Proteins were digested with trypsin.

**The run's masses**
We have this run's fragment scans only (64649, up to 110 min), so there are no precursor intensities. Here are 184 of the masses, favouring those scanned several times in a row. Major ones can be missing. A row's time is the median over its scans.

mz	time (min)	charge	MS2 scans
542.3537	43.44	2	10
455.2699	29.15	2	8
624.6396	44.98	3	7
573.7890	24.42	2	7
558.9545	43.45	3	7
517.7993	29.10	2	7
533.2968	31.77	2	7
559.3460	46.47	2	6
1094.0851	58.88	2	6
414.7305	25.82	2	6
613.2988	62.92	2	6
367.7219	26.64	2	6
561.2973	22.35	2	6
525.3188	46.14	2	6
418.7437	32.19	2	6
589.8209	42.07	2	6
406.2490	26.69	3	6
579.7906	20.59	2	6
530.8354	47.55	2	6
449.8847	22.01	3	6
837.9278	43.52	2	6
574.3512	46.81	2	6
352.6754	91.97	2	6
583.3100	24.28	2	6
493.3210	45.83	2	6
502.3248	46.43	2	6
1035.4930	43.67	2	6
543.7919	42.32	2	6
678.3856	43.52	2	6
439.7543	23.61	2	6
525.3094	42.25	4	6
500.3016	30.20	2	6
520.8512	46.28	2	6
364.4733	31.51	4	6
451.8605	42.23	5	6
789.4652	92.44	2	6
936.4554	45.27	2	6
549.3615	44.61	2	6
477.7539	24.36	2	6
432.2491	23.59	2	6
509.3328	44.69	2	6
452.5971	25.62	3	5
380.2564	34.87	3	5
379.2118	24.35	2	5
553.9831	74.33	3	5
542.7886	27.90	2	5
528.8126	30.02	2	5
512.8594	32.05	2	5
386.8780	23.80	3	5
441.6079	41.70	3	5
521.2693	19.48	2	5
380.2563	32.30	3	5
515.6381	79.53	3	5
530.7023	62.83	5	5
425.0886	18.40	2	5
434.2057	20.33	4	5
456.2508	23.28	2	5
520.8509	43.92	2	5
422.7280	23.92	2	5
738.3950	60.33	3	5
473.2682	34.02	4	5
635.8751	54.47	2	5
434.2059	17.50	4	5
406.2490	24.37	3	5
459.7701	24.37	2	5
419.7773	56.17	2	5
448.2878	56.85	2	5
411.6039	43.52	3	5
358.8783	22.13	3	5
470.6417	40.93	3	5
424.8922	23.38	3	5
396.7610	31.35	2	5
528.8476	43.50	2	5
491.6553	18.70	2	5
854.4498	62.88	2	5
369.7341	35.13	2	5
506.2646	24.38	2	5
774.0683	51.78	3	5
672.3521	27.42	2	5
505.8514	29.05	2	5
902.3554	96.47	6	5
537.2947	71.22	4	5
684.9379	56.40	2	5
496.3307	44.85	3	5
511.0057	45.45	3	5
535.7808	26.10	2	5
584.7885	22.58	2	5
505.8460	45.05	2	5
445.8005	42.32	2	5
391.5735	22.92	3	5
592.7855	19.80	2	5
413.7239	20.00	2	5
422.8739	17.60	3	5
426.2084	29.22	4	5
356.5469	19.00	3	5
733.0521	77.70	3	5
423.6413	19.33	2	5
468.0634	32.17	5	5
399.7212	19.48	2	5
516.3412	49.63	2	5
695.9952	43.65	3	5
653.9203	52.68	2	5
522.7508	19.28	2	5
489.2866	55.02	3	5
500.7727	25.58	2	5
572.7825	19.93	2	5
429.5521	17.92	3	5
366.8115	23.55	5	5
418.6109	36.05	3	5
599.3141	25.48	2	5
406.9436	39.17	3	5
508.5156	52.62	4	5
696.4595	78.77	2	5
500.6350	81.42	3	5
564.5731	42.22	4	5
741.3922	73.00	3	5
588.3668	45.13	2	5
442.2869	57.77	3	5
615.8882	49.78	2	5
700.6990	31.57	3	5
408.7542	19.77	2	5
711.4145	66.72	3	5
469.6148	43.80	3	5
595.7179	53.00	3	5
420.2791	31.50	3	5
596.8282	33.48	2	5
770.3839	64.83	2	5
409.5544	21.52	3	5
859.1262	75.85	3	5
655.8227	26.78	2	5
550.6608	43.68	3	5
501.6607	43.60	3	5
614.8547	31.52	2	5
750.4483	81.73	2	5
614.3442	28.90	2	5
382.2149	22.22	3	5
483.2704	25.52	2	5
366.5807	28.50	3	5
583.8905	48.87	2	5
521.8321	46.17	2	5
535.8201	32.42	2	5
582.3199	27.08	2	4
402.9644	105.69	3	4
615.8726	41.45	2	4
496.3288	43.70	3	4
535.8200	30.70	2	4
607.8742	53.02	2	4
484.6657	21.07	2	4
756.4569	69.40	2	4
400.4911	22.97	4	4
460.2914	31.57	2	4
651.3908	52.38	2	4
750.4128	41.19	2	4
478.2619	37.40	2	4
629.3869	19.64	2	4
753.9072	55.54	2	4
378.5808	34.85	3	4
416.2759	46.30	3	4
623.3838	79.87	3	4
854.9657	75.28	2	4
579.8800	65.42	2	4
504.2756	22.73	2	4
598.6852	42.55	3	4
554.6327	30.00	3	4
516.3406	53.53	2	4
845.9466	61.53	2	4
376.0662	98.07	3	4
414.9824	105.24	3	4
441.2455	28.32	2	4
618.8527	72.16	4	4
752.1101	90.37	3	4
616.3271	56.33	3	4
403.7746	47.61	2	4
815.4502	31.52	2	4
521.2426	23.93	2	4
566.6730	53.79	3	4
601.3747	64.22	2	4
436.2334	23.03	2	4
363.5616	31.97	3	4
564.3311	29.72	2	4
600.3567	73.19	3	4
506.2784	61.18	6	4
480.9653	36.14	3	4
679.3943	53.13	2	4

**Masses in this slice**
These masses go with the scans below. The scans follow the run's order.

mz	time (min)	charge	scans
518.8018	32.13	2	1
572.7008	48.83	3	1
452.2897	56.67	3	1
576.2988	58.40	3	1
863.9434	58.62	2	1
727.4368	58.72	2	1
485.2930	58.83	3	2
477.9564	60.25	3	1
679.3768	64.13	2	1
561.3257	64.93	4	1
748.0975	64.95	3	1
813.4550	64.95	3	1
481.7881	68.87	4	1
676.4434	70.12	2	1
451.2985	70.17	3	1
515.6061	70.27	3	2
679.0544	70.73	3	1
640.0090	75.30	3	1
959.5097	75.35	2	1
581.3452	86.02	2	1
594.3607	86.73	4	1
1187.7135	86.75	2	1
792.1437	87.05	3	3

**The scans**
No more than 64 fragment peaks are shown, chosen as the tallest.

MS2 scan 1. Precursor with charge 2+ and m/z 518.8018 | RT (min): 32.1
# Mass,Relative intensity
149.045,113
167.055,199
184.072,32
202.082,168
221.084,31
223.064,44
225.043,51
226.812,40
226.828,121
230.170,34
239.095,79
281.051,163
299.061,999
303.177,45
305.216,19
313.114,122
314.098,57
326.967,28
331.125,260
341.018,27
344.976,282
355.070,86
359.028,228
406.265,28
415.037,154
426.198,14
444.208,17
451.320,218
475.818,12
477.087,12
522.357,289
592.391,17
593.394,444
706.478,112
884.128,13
Peak identities: b2-H2O 184.072; b2 202.082; intact tag 305.216; b3-H2O 313.114; b3-NH3 314.098; b3 331.125; b4-H2O 426.198; b4 444.208; y1 451.320; y2 522.357; y3 593.394; y4 706.478
Proposed peptide: NSEIAAK[TMTpro]
Reliability: 0.85
Competing matches: NSELAAK[TMTpro] (0.15)

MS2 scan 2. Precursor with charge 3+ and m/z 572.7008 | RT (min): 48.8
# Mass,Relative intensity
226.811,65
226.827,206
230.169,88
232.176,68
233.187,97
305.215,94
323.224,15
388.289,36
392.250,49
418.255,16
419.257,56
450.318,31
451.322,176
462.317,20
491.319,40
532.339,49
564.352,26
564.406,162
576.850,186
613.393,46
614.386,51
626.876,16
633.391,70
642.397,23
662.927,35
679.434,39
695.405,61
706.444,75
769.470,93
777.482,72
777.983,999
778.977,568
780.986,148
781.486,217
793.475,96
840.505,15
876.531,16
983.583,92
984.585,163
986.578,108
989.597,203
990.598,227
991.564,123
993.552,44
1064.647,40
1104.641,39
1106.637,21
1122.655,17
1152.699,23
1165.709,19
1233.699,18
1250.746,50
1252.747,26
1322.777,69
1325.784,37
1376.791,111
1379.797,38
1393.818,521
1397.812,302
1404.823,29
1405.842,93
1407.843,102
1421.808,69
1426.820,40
Peak identities: intact tag 305.215; b1 392.250; y1 451.322; b3++ 462.317; b2 491.319; y2 564.406; b5++ 576.850; y5++ 613.393; b6++ 633.391; y6++ 662.927; y3 679.434; y4 793.475; b5 1152.699
Proposed peptide: [TMTpro]-SVK[TMTpro]NDLK[TMTpro]
Reliability: 0.90

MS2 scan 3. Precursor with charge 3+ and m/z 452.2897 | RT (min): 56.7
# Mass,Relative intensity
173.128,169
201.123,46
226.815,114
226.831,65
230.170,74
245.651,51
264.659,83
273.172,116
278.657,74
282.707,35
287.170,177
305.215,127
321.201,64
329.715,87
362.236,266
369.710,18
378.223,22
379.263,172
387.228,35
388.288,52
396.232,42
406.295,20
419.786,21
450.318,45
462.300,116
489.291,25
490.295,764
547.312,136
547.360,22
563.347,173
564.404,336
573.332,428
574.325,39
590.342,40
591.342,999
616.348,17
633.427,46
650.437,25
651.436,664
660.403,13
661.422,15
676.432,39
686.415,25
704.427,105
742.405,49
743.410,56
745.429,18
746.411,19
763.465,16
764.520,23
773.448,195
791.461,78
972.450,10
Peak identities: internal LS-CO 173.128; internal LS 201.123; y2++ 282.707; intact tag 305.215; b1 362.236; a2 462.300; b2 490.295; a3 563.347; y2 564.404; b3-H2O 573.332; b3 591.342; y3-H2O 633.427; y3 651.436; a4 676.432; b4-H2O 686.415; b4 704.427; a5 763.465; y4 764.520; b5-H2O 773.448; b5 791.461
Proposed peptide: [TMTpro]-GQTLSLK[TMTpro]
Reliability: 0.99

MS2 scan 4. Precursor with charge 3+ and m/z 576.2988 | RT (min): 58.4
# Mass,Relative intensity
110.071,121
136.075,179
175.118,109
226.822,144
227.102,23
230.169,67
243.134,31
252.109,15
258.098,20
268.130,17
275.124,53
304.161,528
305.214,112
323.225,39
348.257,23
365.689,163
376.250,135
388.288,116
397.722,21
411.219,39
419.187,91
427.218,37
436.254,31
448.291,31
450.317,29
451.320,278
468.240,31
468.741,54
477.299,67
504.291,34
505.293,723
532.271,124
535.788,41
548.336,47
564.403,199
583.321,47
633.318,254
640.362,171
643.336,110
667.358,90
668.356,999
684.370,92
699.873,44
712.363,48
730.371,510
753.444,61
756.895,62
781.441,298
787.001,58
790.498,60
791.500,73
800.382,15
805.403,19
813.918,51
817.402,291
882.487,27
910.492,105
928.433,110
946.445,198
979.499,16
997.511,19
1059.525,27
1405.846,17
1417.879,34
Peak identities: imm. Y 136.075; y1 175.118; internal LE 243.134; y2 304.161; intact tag 305.214; a1 348.257; y6++ 365.689; b1 376.250; y3 419.187; internal LESP 427.218; a2 477.299; b2 505.293; y4 532.271; y5 633.318; a3 640.362; b3 668.356; y6-H2O 712.363; y6 730.371; a4 753.444; b4 781.441; y7-NH3 800.382; y7 817.402; y8-H2O 928.433; y8 946.445; b6-H2O 979.499; b6 997.511; y9 1059.525
Proposed peptide: [TMTpro]-AEYLESPTIDER
Reliability: 0.99

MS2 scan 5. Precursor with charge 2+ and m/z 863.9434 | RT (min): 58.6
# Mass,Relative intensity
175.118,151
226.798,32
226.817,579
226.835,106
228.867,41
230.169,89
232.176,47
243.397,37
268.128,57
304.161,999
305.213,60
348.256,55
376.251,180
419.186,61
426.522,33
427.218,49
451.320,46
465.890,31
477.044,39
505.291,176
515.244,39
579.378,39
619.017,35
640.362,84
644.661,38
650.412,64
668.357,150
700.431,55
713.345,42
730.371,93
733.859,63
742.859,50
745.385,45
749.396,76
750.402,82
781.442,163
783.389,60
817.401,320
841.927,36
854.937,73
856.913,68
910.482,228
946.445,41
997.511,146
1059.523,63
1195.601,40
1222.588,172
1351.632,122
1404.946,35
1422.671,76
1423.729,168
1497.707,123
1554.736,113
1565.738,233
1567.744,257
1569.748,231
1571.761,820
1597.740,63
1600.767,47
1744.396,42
The same neutral mass as scan 4, in a different charge state and at about the same time. The peaks in common include that scan's b6, y1, y2, y3, y6, y7, y8 and y9.
Peak identities: y1 175.118; y2 304.161; intact tag 305.213; a1 348.256; b1 376.251; y3 419.186; internal LESP 427.218; b2 505.291; y4-NH3 515.244; a3 640.362; b3 668.357; y6-NH3 713.345; y6 730.371; b4 781.442; y7 817.401; precursor-H2O++ 854.937; b5 910.482; y8 946.445; b6 997.511; y9 1059.523; b8 1195.601; y10 1222.588; y11 1351.632; b10 1423.729
Proposed peptide: [TMTpro]-AEYLESPTIDER
Reliability: 0.99

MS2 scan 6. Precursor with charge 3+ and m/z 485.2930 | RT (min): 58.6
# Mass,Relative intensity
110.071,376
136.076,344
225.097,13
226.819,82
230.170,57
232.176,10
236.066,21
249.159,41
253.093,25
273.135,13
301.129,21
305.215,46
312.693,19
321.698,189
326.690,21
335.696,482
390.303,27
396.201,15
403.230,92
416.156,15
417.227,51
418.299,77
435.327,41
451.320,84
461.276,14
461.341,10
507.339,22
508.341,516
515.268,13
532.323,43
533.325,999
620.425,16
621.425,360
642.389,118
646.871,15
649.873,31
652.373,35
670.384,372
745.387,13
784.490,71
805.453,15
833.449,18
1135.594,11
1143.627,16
Peak identities: imm. H 110.071; imm. Y 136.076; internal DH-CO 225.097; internal DH 253.093; internal HY-CO 273.135; internal HY 301.129; intact tag 305.215; b3-H2O++ 326.690; b3++ 335.696; a1 390.303; internal DHY 416.156; b4++ 417.227; b1 418.299; y1 451.320; y5++ 461.276; y2 508.341; b2 533.325; y3 621.425; a3 642.389; b3-H2O 652.373; b3 670.384; y4 784.490; a4 805.453; b4 833.449
Proposed peptide: [TMTpro]-IDHYLGK[TMTpro]
Reliability: 0.99

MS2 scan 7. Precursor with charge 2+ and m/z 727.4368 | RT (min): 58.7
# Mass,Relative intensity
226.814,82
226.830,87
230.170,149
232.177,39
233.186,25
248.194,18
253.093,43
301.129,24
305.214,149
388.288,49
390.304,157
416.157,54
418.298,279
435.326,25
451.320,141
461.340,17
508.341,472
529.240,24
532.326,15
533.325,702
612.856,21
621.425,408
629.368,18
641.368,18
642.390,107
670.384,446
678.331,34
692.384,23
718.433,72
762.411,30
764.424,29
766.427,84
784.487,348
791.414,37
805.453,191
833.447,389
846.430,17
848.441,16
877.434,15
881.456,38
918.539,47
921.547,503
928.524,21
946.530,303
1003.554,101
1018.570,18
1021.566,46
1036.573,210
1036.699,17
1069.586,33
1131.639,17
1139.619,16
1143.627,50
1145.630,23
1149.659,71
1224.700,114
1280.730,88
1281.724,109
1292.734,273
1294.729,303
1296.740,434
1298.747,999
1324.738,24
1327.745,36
Same neutral mass as scan 6, in a different charge state and at about the same time. Shared peaks include scan 6's b1, b2, b3, b4, y1, y2, y3 and y4.
Peak identities: internal DH 253.093; internal HY 301.129; intact tag 305.214; a1 390.304; internal DHY 416.157; b1 418.298; y1 451.320; y2 508.341; internal DHYL 529.240; b2 533.325; y3 621.425; a3 642.390; b3 670.384; precursor-H2O++ 718.433; y4 784.487; a4 805.453; b4 833.447; a5 918.539; y5 921.547; b5-H2O 928.524; b5 946.530; b6 1003.554; y6-H2O 1018.570; y6 1036.573
Proposed peptide: [TMTpro]-IDHYLGK[TMTpro]
Reliability: 0.99

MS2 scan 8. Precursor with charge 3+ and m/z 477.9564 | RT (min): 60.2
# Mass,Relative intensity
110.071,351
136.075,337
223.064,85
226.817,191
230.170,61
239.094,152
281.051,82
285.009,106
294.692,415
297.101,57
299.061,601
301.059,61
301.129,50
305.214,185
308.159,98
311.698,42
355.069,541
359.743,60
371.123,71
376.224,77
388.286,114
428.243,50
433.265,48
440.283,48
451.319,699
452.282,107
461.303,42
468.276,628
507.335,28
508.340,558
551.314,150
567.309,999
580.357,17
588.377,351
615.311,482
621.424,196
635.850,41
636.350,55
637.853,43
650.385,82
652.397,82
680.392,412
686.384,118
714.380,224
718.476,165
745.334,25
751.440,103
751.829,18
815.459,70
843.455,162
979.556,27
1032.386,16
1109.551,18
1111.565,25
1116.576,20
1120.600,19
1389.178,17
Peak identities: imm. Y 136.075; intact tag 305.214; y4++ 359.743; a1 440.283; y1 451.319; b1 468.276; y2 508.340; b2-CH4SO 551.314; b2 615.311; y3 621.424; b3-CH4SO 650.385; a3 686.384; b3 714.380; y4 718.476
Proposed peptide: [TMTpro]-YM[Oxidation]VPIGK[TMTpro]
Reliability: 0.99

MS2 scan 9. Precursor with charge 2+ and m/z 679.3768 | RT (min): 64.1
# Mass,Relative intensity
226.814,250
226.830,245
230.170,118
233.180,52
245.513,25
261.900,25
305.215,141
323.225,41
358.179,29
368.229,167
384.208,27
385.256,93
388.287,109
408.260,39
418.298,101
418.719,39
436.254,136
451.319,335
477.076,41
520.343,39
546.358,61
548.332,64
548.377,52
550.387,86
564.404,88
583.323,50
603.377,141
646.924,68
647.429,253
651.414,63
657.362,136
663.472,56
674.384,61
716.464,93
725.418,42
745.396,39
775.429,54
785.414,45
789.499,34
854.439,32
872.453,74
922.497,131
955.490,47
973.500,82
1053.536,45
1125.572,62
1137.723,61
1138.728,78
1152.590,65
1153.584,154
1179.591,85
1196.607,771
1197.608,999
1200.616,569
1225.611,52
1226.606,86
Peak identities: intact tag 305.215; y3-NH3 368.229; y3 385.256; a1 408.260; b1 436.254; b2 583.323; y6-NH3 657.362; y6 674.384; y7 775.429; b4 785.414; b5-H2O 854.439; b5 872.453; y8 922.497; b6-H2O 955.490; b6 973.500
Proposed peptide: [TMTpro]-MFTTSTPLR
Reliability: 0.99

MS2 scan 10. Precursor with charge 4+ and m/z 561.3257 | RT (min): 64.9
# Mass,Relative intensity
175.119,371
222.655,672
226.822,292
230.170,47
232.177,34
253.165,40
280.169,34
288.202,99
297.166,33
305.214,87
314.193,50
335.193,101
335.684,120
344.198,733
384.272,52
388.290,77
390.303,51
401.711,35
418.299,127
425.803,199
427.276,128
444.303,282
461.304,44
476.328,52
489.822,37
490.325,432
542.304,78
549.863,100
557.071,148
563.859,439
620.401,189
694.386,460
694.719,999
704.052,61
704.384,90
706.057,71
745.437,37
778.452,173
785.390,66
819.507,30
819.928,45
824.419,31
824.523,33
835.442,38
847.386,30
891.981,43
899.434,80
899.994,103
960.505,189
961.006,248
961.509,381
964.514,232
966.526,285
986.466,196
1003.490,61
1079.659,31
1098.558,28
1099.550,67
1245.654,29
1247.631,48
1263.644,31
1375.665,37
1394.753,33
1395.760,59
Peak identities: y1 175.119; y3++ 222.655; y4++ 280.169; intact tag 305.214; y2-NH3 314.193; y5-H2O++ 335.193; y5-NH3++ 335.684; y5++ 344.198; a1 390.303; y6++ 401.711; b1 418.299; b2++ 425.803; y3-NH3 427.276; y3 444.303; b3++ 490.325; y4-NH3 542.304; precursor-NH3++++ 557.071; b4++ 563.859; b5++ 620.401; b8++ 778.452; y6-NH3 785.390; y7-NH3 899.434; b10++ 899.994; y8-NH3 986.466; y8 1003.490; y9-H2O 1098.558; y9-NH3 1099.550; y10 1263.644; y11-NH3 1375.665
Proposed peptide: [TMTpro]-IK[TMTpro]EFLSNDQDIRR
Reliability: 0.99

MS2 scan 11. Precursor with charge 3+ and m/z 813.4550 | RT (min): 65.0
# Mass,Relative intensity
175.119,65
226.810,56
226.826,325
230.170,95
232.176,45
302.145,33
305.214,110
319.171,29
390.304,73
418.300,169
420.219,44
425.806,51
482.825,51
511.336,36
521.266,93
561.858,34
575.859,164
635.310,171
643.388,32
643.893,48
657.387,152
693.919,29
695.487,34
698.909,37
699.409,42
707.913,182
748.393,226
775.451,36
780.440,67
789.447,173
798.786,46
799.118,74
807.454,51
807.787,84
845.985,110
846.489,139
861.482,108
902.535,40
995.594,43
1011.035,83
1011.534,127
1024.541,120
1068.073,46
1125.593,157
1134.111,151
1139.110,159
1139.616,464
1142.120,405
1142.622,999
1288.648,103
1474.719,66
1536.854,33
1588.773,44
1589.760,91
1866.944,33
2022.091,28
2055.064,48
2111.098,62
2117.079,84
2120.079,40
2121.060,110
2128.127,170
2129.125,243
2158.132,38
Peak identities: y1 175.119; y3-NH3 302.145; intact tag 305.214; y3 319.171; a1 390.304; b1 418.300; y4 420.219; b2++ 425.806; b3++ 482.825; b4++ 511.336; y5 521.266; b5++ 575.859; y6 635.310; b6++ 657.387; b7-H2O++ 698.909; b7-NH3++ 699.409; b7++ 707.913; y7 748.393; b8-H2O++ 780.440; b8++ 789.447; precursor-H2O+++ 807.454; precursor-NH3+++ 807.787; b9++ 845.985; b9++ 13C 846.489; y8 861.482; b10++ 902.535; y15++ 1011.035; y15++ 13C 1011.534; y9 1024.541; y10 1125.593; y11 1288.648; y13 1474.719; y14 1588.773
Proposed peptide: [TMTpro]-IK[TMTpro]NGEYTYIINTTSGR
Reliability: 0.99

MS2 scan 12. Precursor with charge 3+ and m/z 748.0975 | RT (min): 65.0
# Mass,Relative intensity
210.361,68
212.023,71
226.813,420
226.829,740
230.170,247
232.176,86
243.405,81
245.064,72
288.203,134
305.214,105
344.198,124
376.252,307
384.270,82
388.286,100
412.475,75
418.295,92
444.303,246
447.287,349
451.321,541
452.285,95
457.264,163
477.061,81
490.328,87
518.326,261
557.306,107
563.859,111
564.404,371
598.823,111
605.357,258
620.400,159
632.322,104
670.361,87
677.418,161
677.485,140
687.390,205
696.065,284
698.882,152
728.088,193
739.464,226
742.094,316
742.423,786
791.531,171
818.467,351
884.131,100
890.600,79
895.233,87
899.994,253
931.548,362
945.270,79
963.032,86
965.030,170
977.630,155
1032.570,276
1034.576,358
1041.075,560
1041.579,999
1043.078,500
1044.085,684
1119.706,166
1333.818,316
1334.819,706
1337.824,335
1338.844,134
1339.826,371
Same neutral mass as scan 10, in a different charge state and at about the same time. Shared peaks include that scan's b1, b3++, b4++, b5++, b10++, y3 and y5++.
Peak identities: intact tag 305.214; y5++ 344.198; b1 418.295; y3 444.303; b3++ 490.328; b4++ 563.859; b5++ 620.400; y10++ 632.322; y5-NH3 670.361; y5 687.390; precursor-H2O+++ 742.094; precursor-NH3+++ 742.423; b10++ 899.994; b12++ 1034.576
Proposed peptide: [TMTpro]-IK[TMTpro]EFLSNDQDIRR
Reliability: 0.99
Probable co-eluting peptide: [TMTpro]-AAASVNILK[TMTpro] (2+, m/z 747.98): b2 447.287; y1 451.321; b3 518.326; y2 564.404; b4 605.357; y3 677.485; y4 791.531; b6 818.467; y5 890.600; b7 931.548; y6 977.630; y8 1119.706

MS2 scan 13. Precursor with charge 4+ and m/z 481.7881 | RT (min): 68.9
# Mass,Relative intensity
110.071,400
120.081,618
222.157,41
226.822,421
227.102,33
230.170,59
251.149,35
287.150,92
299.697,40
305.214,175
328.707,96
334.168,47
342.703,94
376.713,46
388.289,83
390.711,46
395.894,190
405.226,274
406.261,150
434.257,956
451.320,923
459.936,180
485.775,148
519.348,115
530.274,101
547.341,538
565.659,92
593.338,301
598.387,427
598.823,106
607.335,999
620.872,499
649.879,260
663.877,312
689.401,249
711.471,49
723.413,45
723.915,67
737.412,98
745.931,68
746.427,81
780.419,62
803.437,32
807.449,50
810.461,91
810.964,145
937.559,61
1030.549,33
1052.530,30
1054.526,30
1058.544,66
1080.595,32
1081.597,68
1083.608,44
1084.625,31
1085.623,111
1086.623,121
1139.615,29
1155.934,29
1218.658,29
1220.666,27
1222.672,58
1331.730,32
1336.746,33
Peak identities: imm. H 110.071; imm. F 120.081; internal PE 227.102; internal IH 251.149; y2++ 299.697; intact tag 305.214; b3++ 342.703; b7+++ 405.226; a1 406.261; b1 434.257; y1 451.320; y8+++ 459.936; b5-NH3++ 485.775; a2 519.348; internal FRPE 530.274; b2 547.341; y2 598.387; b7-NH3++ 598.823; b7++ 607.335; y7++ 620.872; b8++ 663.877; y8++ 689.401; y3 711.471; b9++ 737.412; y5 937.559; b6 1084.625
Proposed peptide: [TMTpro]-EIHFRPELFK[TMTpro]
Reliability: 0.99

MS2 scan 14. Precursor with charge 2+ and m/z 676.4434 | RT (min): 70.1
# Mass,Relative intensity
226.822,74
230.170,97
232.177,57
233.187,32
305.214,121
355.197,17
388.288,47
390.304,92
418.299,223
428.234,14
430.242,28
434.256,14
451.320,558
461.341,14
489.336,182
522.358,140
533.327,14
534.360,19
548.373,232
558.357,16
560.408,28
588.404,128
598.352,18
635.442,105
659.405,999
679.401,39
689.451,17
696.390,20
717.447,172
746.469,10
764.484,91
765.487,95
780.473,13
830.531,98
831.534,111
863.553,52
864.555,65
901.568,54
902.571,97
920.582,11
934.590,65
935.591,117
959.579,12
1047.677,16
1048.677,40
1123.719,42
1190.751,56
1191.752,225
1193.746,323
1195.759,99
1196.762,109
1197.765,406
Peak identities: intact tag 305.214; a1 390.304; b1 418.299; y1 451.320; a2 461.341; b2 489.336; y2 522.358; a3 560.408; b3 588.404; y3 635.442; a4 689.451; b4 717.447; y4-H2O 746.469; y4 764.484; b5 830.531; y5 863.553; b6 901.568; y6 934.590
Proposed peptide: [TMTpro]-LAVELAK[TMTpro]
Reliability: 0.99

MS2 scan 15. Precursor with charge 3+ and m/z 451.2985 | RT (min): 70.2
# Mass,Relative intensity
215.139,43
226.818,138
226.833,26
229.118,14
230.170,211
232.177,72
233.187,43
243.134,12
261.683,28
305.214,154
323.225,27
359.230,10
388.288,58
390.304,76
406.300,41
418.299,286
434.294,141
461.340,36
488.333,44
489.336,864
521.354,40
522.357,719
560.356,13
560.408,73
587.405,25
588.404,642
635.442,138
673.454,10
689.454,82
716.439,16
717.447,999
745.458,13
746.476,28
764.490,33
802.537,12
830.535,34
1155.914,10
Same neutral mass as scan 14, in a different charge state and at about the same time. Shared peaks include scan 14's b1, b2, b3, b4, b5, y2, y3 and y4.
Peak identities: internal EL-CO 215.139; internal VE 229.118; internal EL 243.134; y2++ 261.683; intact tag 305.214; a1 390.304; b1 418.299; y1-NH3 434.294; a2 461.340; b2 489.336; y2 522.357; a3 560.408; b3 588.404; y3 635.442; a4 689.454; b4 717.447; y4-H2O 746.476; y4 764.490; a5 802.537; b5 830.535
Proposed peptide: [TMTpro]-LAVELAK[TMTpro]
Reliability: 0.90

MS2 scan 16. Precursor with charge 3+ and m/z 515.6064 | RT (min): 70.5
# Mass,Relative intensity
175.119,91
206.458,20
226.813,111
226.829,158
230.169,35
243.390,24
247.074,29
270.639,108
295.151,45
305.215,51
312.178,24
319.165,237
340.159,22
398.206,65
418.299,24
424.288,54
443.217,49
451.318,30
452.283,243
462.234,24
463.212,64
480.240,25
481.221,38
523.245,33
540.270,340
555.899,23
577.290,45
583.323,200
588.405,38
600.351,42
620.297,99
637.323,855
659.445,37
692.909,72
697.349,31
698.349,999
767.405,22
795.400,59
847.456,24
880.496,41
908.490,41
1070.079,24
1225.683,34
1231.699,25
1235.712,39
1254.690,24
Peak identities: y1 175.119; internal MD 247.074; y4++ 270.639; y2-NH3 295.151; intact tag 305.215; y2 312.178; y5++ 319.165; a1 424.288; y3 443.217; b1 452.283; internal PPMH 463.212; y4-NH3 523.245; y4 540.270; b2 583.323; y5-NH3 620.297; y5 637.323; b3 698.349; a4 767.405; b4 795.400; y7 847.456; a5 880.496; b5 908.490
Proposed peptide: [TMTpro]-FMDPLPPMHR
Reliability: 0.99

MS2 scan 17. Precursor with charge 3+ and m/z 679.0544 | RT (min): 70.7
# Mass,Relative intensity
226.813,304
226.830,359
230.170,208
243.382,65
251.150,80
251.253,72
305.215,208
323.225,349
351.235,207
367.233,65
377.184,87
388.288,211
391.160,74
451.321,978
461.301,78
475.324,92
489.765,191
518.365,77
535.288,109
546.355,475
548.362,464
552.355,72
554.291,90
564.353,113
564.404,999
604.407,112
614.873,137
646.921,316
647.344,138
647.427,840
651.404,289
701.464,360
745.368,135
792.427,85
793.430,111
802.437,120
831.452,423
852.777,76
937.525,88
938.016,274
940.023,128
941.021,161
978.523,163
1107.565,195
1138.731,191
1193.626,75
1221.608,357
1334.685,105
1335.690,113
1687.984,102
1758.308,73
Peak identities: intact tag 305.215; y3++ 351.235; internal FEN 391.160; y1 451.321; a2 518.365; b2 546.355; y2 564.404; y3 701.464; y11-NH3++ 793.430; b5 831.452; b6 978.523; b7 1107.565; b8 1221.608; b9 1334.685; b9 13C 1335.690
Proposed peptide: [TMTpro]-QISTN[Ammonia-loss]FENIHLK[TMTpro]
Reliability: 0.70

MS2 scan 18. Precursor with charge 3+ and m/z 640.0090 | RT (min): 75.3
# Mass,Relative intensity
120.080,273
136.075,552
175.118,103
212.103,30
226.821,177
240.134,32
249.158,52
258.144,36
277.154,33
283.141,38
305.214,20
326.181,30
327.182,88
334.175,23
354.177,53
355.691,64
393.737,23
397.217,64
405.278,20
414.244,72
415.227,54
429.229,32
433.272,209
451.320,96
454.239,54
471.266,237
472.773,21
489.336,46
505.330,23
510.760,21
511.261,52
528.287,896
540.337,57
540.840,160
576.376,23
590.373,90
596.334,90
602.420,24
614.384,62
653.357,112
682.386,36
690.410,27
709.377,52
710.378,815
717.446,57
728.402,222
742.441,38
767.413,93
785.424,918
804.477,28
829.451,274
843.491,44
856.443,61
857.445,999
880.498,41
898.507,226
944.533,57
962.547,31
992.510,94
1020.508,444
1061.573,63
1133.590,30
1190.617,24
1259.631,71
Peak identities: imm. F 120.080; imm. Y 136.075; y1 175.118; internal GGP 212.103; internal PAA 240.134; internal YL-CO 249.158; internal LGS 258.144; internal YL 277.154; internal GGPA 283.141; intact tag 305.214; internal YLG 334.175; y4-NH3 397.217; a1 405.278; y4 414.244; b1 433.272; y5-NH3 454.239; y5 471.266; y6-NH3 511.261; y6 528.287; b2 596.334; b3 653.357; a4 682.386; b4 710.378; y8 728.402; y9-H2O 767.413; y9 785.424; a5 829.451; b5 857.445; y10-H2O 880.498; y10 898.507; a6 992.510; b6 1020.508; y11 1061.573; b7 1133.590; b8 1190.617; b9-H2O 1259.631
Proposed peptide: [TMTpro]-QYGGFYLGSIGGPAAR
Reliability: 0.99

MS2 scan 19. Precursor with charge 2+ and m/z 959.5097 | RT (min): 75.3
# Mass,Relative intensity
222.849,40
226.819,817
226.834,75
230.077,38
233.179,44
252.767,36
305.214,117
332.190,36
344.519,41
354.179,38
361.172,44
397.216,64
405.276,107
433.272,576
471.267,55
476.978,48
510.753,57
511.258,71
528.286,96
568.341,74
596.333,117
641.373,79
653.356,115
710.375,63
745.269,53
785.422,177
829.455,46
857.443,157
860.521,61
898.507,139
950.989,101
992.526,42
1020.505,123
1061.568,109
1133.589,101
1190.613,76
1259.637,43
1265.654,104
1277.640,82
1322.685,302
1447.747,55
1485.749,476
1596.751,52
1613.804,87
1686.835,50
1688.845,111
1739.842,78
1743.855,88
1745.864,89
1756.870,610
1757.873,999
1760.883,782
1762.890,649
Same neutral mass as scan 18, in a different charge state and at about the same time. Shared peaks include scan 18's b6, b7, b8, y5, y6, y9, y10 and y11.
Peak identities: intact tag 305.214; y4-NH3 397.216; a1 405.276; b1 433.272; y5 471.267; y6-NH3 511.258; y6 528.286; a2 568.341; b2 596.333; y7 641.373; b3 653.356; b4 710.375; y9 785.422; b5 857.443; y10 898.507; precursor-NH3++ 950.989; b6 1020.505; y11 1061.568; b7 1133.589; b8 1190.613; b9-H2O 1259.637; y13 1265.654; b9 1277.640; y14 1322.685; b11 1447.747; y15 1485.749
Proposed peptide: [TMTpro]-QYGGFYLGSIGGPAAR
Reliability: 0.99

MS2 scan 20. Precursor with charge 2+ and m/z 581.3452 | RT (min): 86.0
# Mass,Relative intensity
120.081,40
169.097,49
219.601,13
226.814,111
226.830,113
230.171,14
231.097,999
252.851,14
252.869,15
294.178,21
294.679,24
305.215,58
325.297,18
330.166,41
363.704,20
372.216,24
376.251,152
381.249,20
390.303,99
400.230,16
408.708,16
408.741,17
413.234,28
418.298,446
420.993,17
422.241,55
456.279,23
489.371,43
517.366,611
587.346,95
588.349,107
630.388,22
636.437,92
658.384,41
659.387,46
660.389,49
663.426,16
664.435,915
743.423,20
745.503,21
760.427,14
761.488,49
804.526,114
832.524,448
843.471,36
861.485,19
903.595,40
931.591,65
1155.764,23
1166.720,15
Peak identities: imm. F 120.081; internal PA 169.097; y2 231.097; intact tag 305.215; y3 330.166; a1 390.303; b1 418.298; a2 489.371; b2 517.366; a3 636.437; b3 664.435; b4 761.488; a5 804.526; b5 832.524; a6 903.595; b6 931.591
Proposed peptide: [TMTpro]-LVFPAVPD
Reliability: 0.99

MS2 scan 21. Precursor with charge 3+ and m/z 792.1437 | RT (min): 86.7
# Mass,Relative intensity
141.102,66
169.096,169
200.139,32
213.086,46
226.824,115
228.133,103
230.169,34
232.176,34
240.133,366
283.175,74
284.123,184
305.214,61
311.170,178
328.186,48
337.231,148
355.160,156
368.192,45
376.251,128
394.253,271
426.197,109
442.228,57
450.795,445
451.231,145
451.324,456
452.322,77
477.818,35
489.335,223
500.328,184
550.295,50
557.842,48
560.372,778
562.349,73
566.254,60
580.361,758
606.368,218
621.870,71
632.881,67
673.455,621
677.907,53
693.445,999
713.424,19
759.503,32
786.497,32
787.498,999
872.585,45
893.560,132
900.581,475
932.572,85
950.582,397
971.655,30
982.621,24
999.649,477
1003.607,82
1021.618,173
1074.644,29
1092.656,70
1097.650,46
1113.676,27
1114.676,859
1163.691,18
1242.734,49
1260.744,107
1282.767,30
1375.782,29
Peak identities: internal PA-CO 141.102; internal PA 169.096; internal IN-CO 200.139; internal DP 213.086; internal IN 228.133; internal PAA 240.133; internal DPA 284.123; intact tag 305.214; internal PAAA 311.170; internal LVD 328.186; internal DPAA 355.160; internal PAAAG 368.192; b1 376.251; internal NLVD 442.228; b2 489.335; b3 560.372; y2-H2O 562.349; y2 580.361; y10-H2O++ 621.870; b4 673.455; y3 693.445; a5 759.503; b5 787.498; a6 872.585; y5 893.560; b6 900.581; y6-H2O 932.572; y6 950.582; a7 971.655; b7-NH3 982.621; b7 999.649; y7-H2O 1003.607; y7 1021.618; y8-H2O 1074.644; y8 1092.656; b8-NH3 1097.650; b8 1114.676; y9 1163.691; y10-H2O 1242.734; y10 1260.744; b10 1282.767; y11 1375.782
Proposed peptide: [TMTpro]-ALAINLVDPAAAGTVIEK[TMTpro]
Reliability: 0.99

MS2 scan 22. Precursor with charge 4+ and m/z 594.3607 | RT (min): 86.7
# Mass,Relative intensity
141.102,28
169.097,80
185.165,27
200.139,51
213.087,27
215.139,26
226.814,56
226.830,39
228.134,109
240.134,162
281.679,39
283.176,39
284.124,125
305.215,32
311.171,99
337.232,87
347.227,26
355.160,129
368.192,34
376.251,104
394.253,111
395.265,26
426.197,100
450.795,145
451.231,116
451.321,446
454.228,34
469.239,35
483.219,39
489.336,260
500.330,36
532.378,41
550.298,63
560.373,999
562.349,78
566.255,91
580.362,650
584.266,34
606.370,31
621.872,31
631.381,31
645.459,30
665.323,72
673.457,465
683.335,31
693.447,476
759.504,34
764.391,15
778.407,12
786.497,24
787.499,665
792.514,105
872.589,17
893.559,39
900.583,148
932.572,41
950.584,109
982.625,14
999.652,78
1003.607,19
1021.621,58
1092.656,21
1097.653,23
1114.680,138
The same neutral mass as scan 21, in a different charge state and at about the same time. Recurring here: scan 21's b7, b8, y2, y3, y5, y6, y7 and y8.
Peak identities: internal PA-CO 141.102; internal PA 169.097; internal IN-CO 200.139; internal DP 213.087; internal IN 228.134; internal PAA 240.134; y2-H2O++ 281.679; internal DPA 284.124; intact tag 305.215; internal PAAA 311.171; y3++ 347.227; internal DPAA 355.160; internal PAAAG 368.192; b1 376.251; y1 451.321; internal PAAAGT 469.239; b2 489.336; a3 532.378; b3 560.373; y2-H2O 562.349; y2 580.362; y10-H2O++ 621.872; a4 645.459; b4 673.457; y3 693.447; a5 759.504; b5 787.499; y4 792.514; a6 872.589; y5 893.559; b6 900.583; y6-H2O 932.572; y6 950.584; b7-NH3 982.625; b7 999.652; y7-H2O 1003.607; y7 1021.621; y8 1092.656; b8-NH3 1097.653; b8 1114.680
Proposed peptide: [TMTpro]-ALAINLVDPAAAGTVIEK[TMTpro]
Reliability: 0.99

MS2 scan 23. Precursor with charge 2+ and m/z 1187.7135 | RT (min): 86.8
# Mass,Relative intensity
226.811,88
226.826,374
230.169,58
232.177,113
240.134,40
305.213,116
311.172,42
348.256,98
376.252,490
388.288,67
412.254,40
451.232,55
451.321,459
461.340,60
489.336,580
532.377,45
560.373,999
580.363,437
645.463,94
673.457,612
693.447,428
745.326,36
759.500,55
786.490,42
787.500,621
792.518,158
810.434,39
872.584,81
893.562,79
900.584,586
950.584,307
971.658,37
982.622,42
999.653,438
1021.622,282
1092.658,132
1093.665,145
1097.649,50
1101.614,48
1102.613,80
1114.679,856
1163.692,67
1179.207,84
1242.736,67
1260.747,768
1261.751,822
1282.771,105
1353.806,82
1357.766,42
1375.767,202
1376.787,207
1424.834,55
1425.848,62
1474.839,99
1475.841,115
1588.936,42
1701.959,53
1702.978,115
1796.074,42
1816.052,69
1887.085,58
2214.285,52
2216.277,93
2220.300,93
The same neutral mass as scan 22, at another charge and at about the same time. The peaks in common include that scan's y1, y2, y3, y4, y5, y6, y7 and y8.
Peak identities: internal PAA 240.134; intact tag 305.213; internal PAAA 311.172; a1 348.256; b1 376.252; internal LAIN 412.254; y1 451.321; a2 461.340; b2 489.336; a3 532.377; b3 560.373; y2 580.363; a4 645.463; b4 673.457; y3 693.447; a5 759.500; b5 787.500; y4 792.518; a6 872.584; y5 893.562; b6 900.584; y6 950.584; a7 971.658; b7-NH3 982.622; b7 999.653; y7 1021.622; y8 1092.658; y8 13C 1093.665; b8-NH3 1097.649; b8 1114.679; y9 1163.692; precursor-NH3++ 1179.207; y10-H2O 1242.736; y10 1260.747; y10 13C 1261.751; b10 1282.771; b11 1353.806; y11-H2O 1357.766; y11 1375.767; b12 1424.834; b12 13C 1425.848; y12 1474.839; y12 13C 1475.841; y14 1701.959
Proposed peptide: [TMTpro]-ALAINLVDPAAAGTVIEK[TMTpro]
Reliability: 0.99

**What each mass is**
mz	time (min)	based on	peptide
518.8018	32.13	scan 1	NSEIAAK[TMTpro]
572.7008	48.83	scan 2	[TMTpro]-SVK[TMTpro]NDLK[TMTpro]
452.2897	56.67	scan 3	[TMTpro]-GQTLSLK[TMTpro]
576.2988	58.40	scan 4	[TMTpro]-AEYLESPTIDER
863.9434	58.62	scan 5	[TMTpro]-AEYLESPTIDER
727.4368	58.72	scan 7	[TMTpro]-IDHYLGK[TMTpro]
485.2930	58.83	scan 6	[TMTpro]-IDHYLGK[TMTpro]
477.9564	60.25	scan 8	[TMTpro]-YM[Oxidation]VPIGK[TMTpro]
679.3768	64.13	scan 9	[TMTpro]-MFTTSTPLR
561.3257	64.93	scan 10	[TMTpro]-IK[TMTpro]EFLSNDQDIRR
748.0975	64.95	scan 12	[TMTpro]-IK[TMTpro]EFLSNDQDIRR
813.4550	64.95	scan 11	[TMTpro]-IK[TMTpro]NGEYTYIINTTSGR
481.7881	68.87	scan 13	[TMTpro]-EIHFRPELFK[TMTpro]
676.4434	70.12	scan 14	[TMTpro]-LAVELAK[TMTpro]
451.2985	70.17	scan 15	[TMTpro]-LAVELAK[TMTpro]
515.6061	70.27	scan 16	[TMTpro]-FMDPLPPMHR
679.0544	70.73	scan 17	[TMTpro]-QISTN[Ammonia-loss]FENIHLK[TMTpro] (uncertain)
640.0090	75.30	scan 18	[TMTpro]-QYGGFYLGSIGGPAAR
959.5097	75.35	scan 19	[TMTpro]-QYGGFYLGSIGGPAAR
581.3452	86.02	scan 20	[TMTpro]-LVFPAVPD
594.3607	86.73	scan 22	[TMTpro]-ALAINLVDPAAAGTVIEK[TMTpro]
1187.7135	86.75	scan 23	[TMTpro]-ALAINLVDPAAAGTVIEK[TMTpro]
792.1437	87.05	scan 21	[TMTpro]-ALAINLVDPAAAGTVIEK[TMTpro]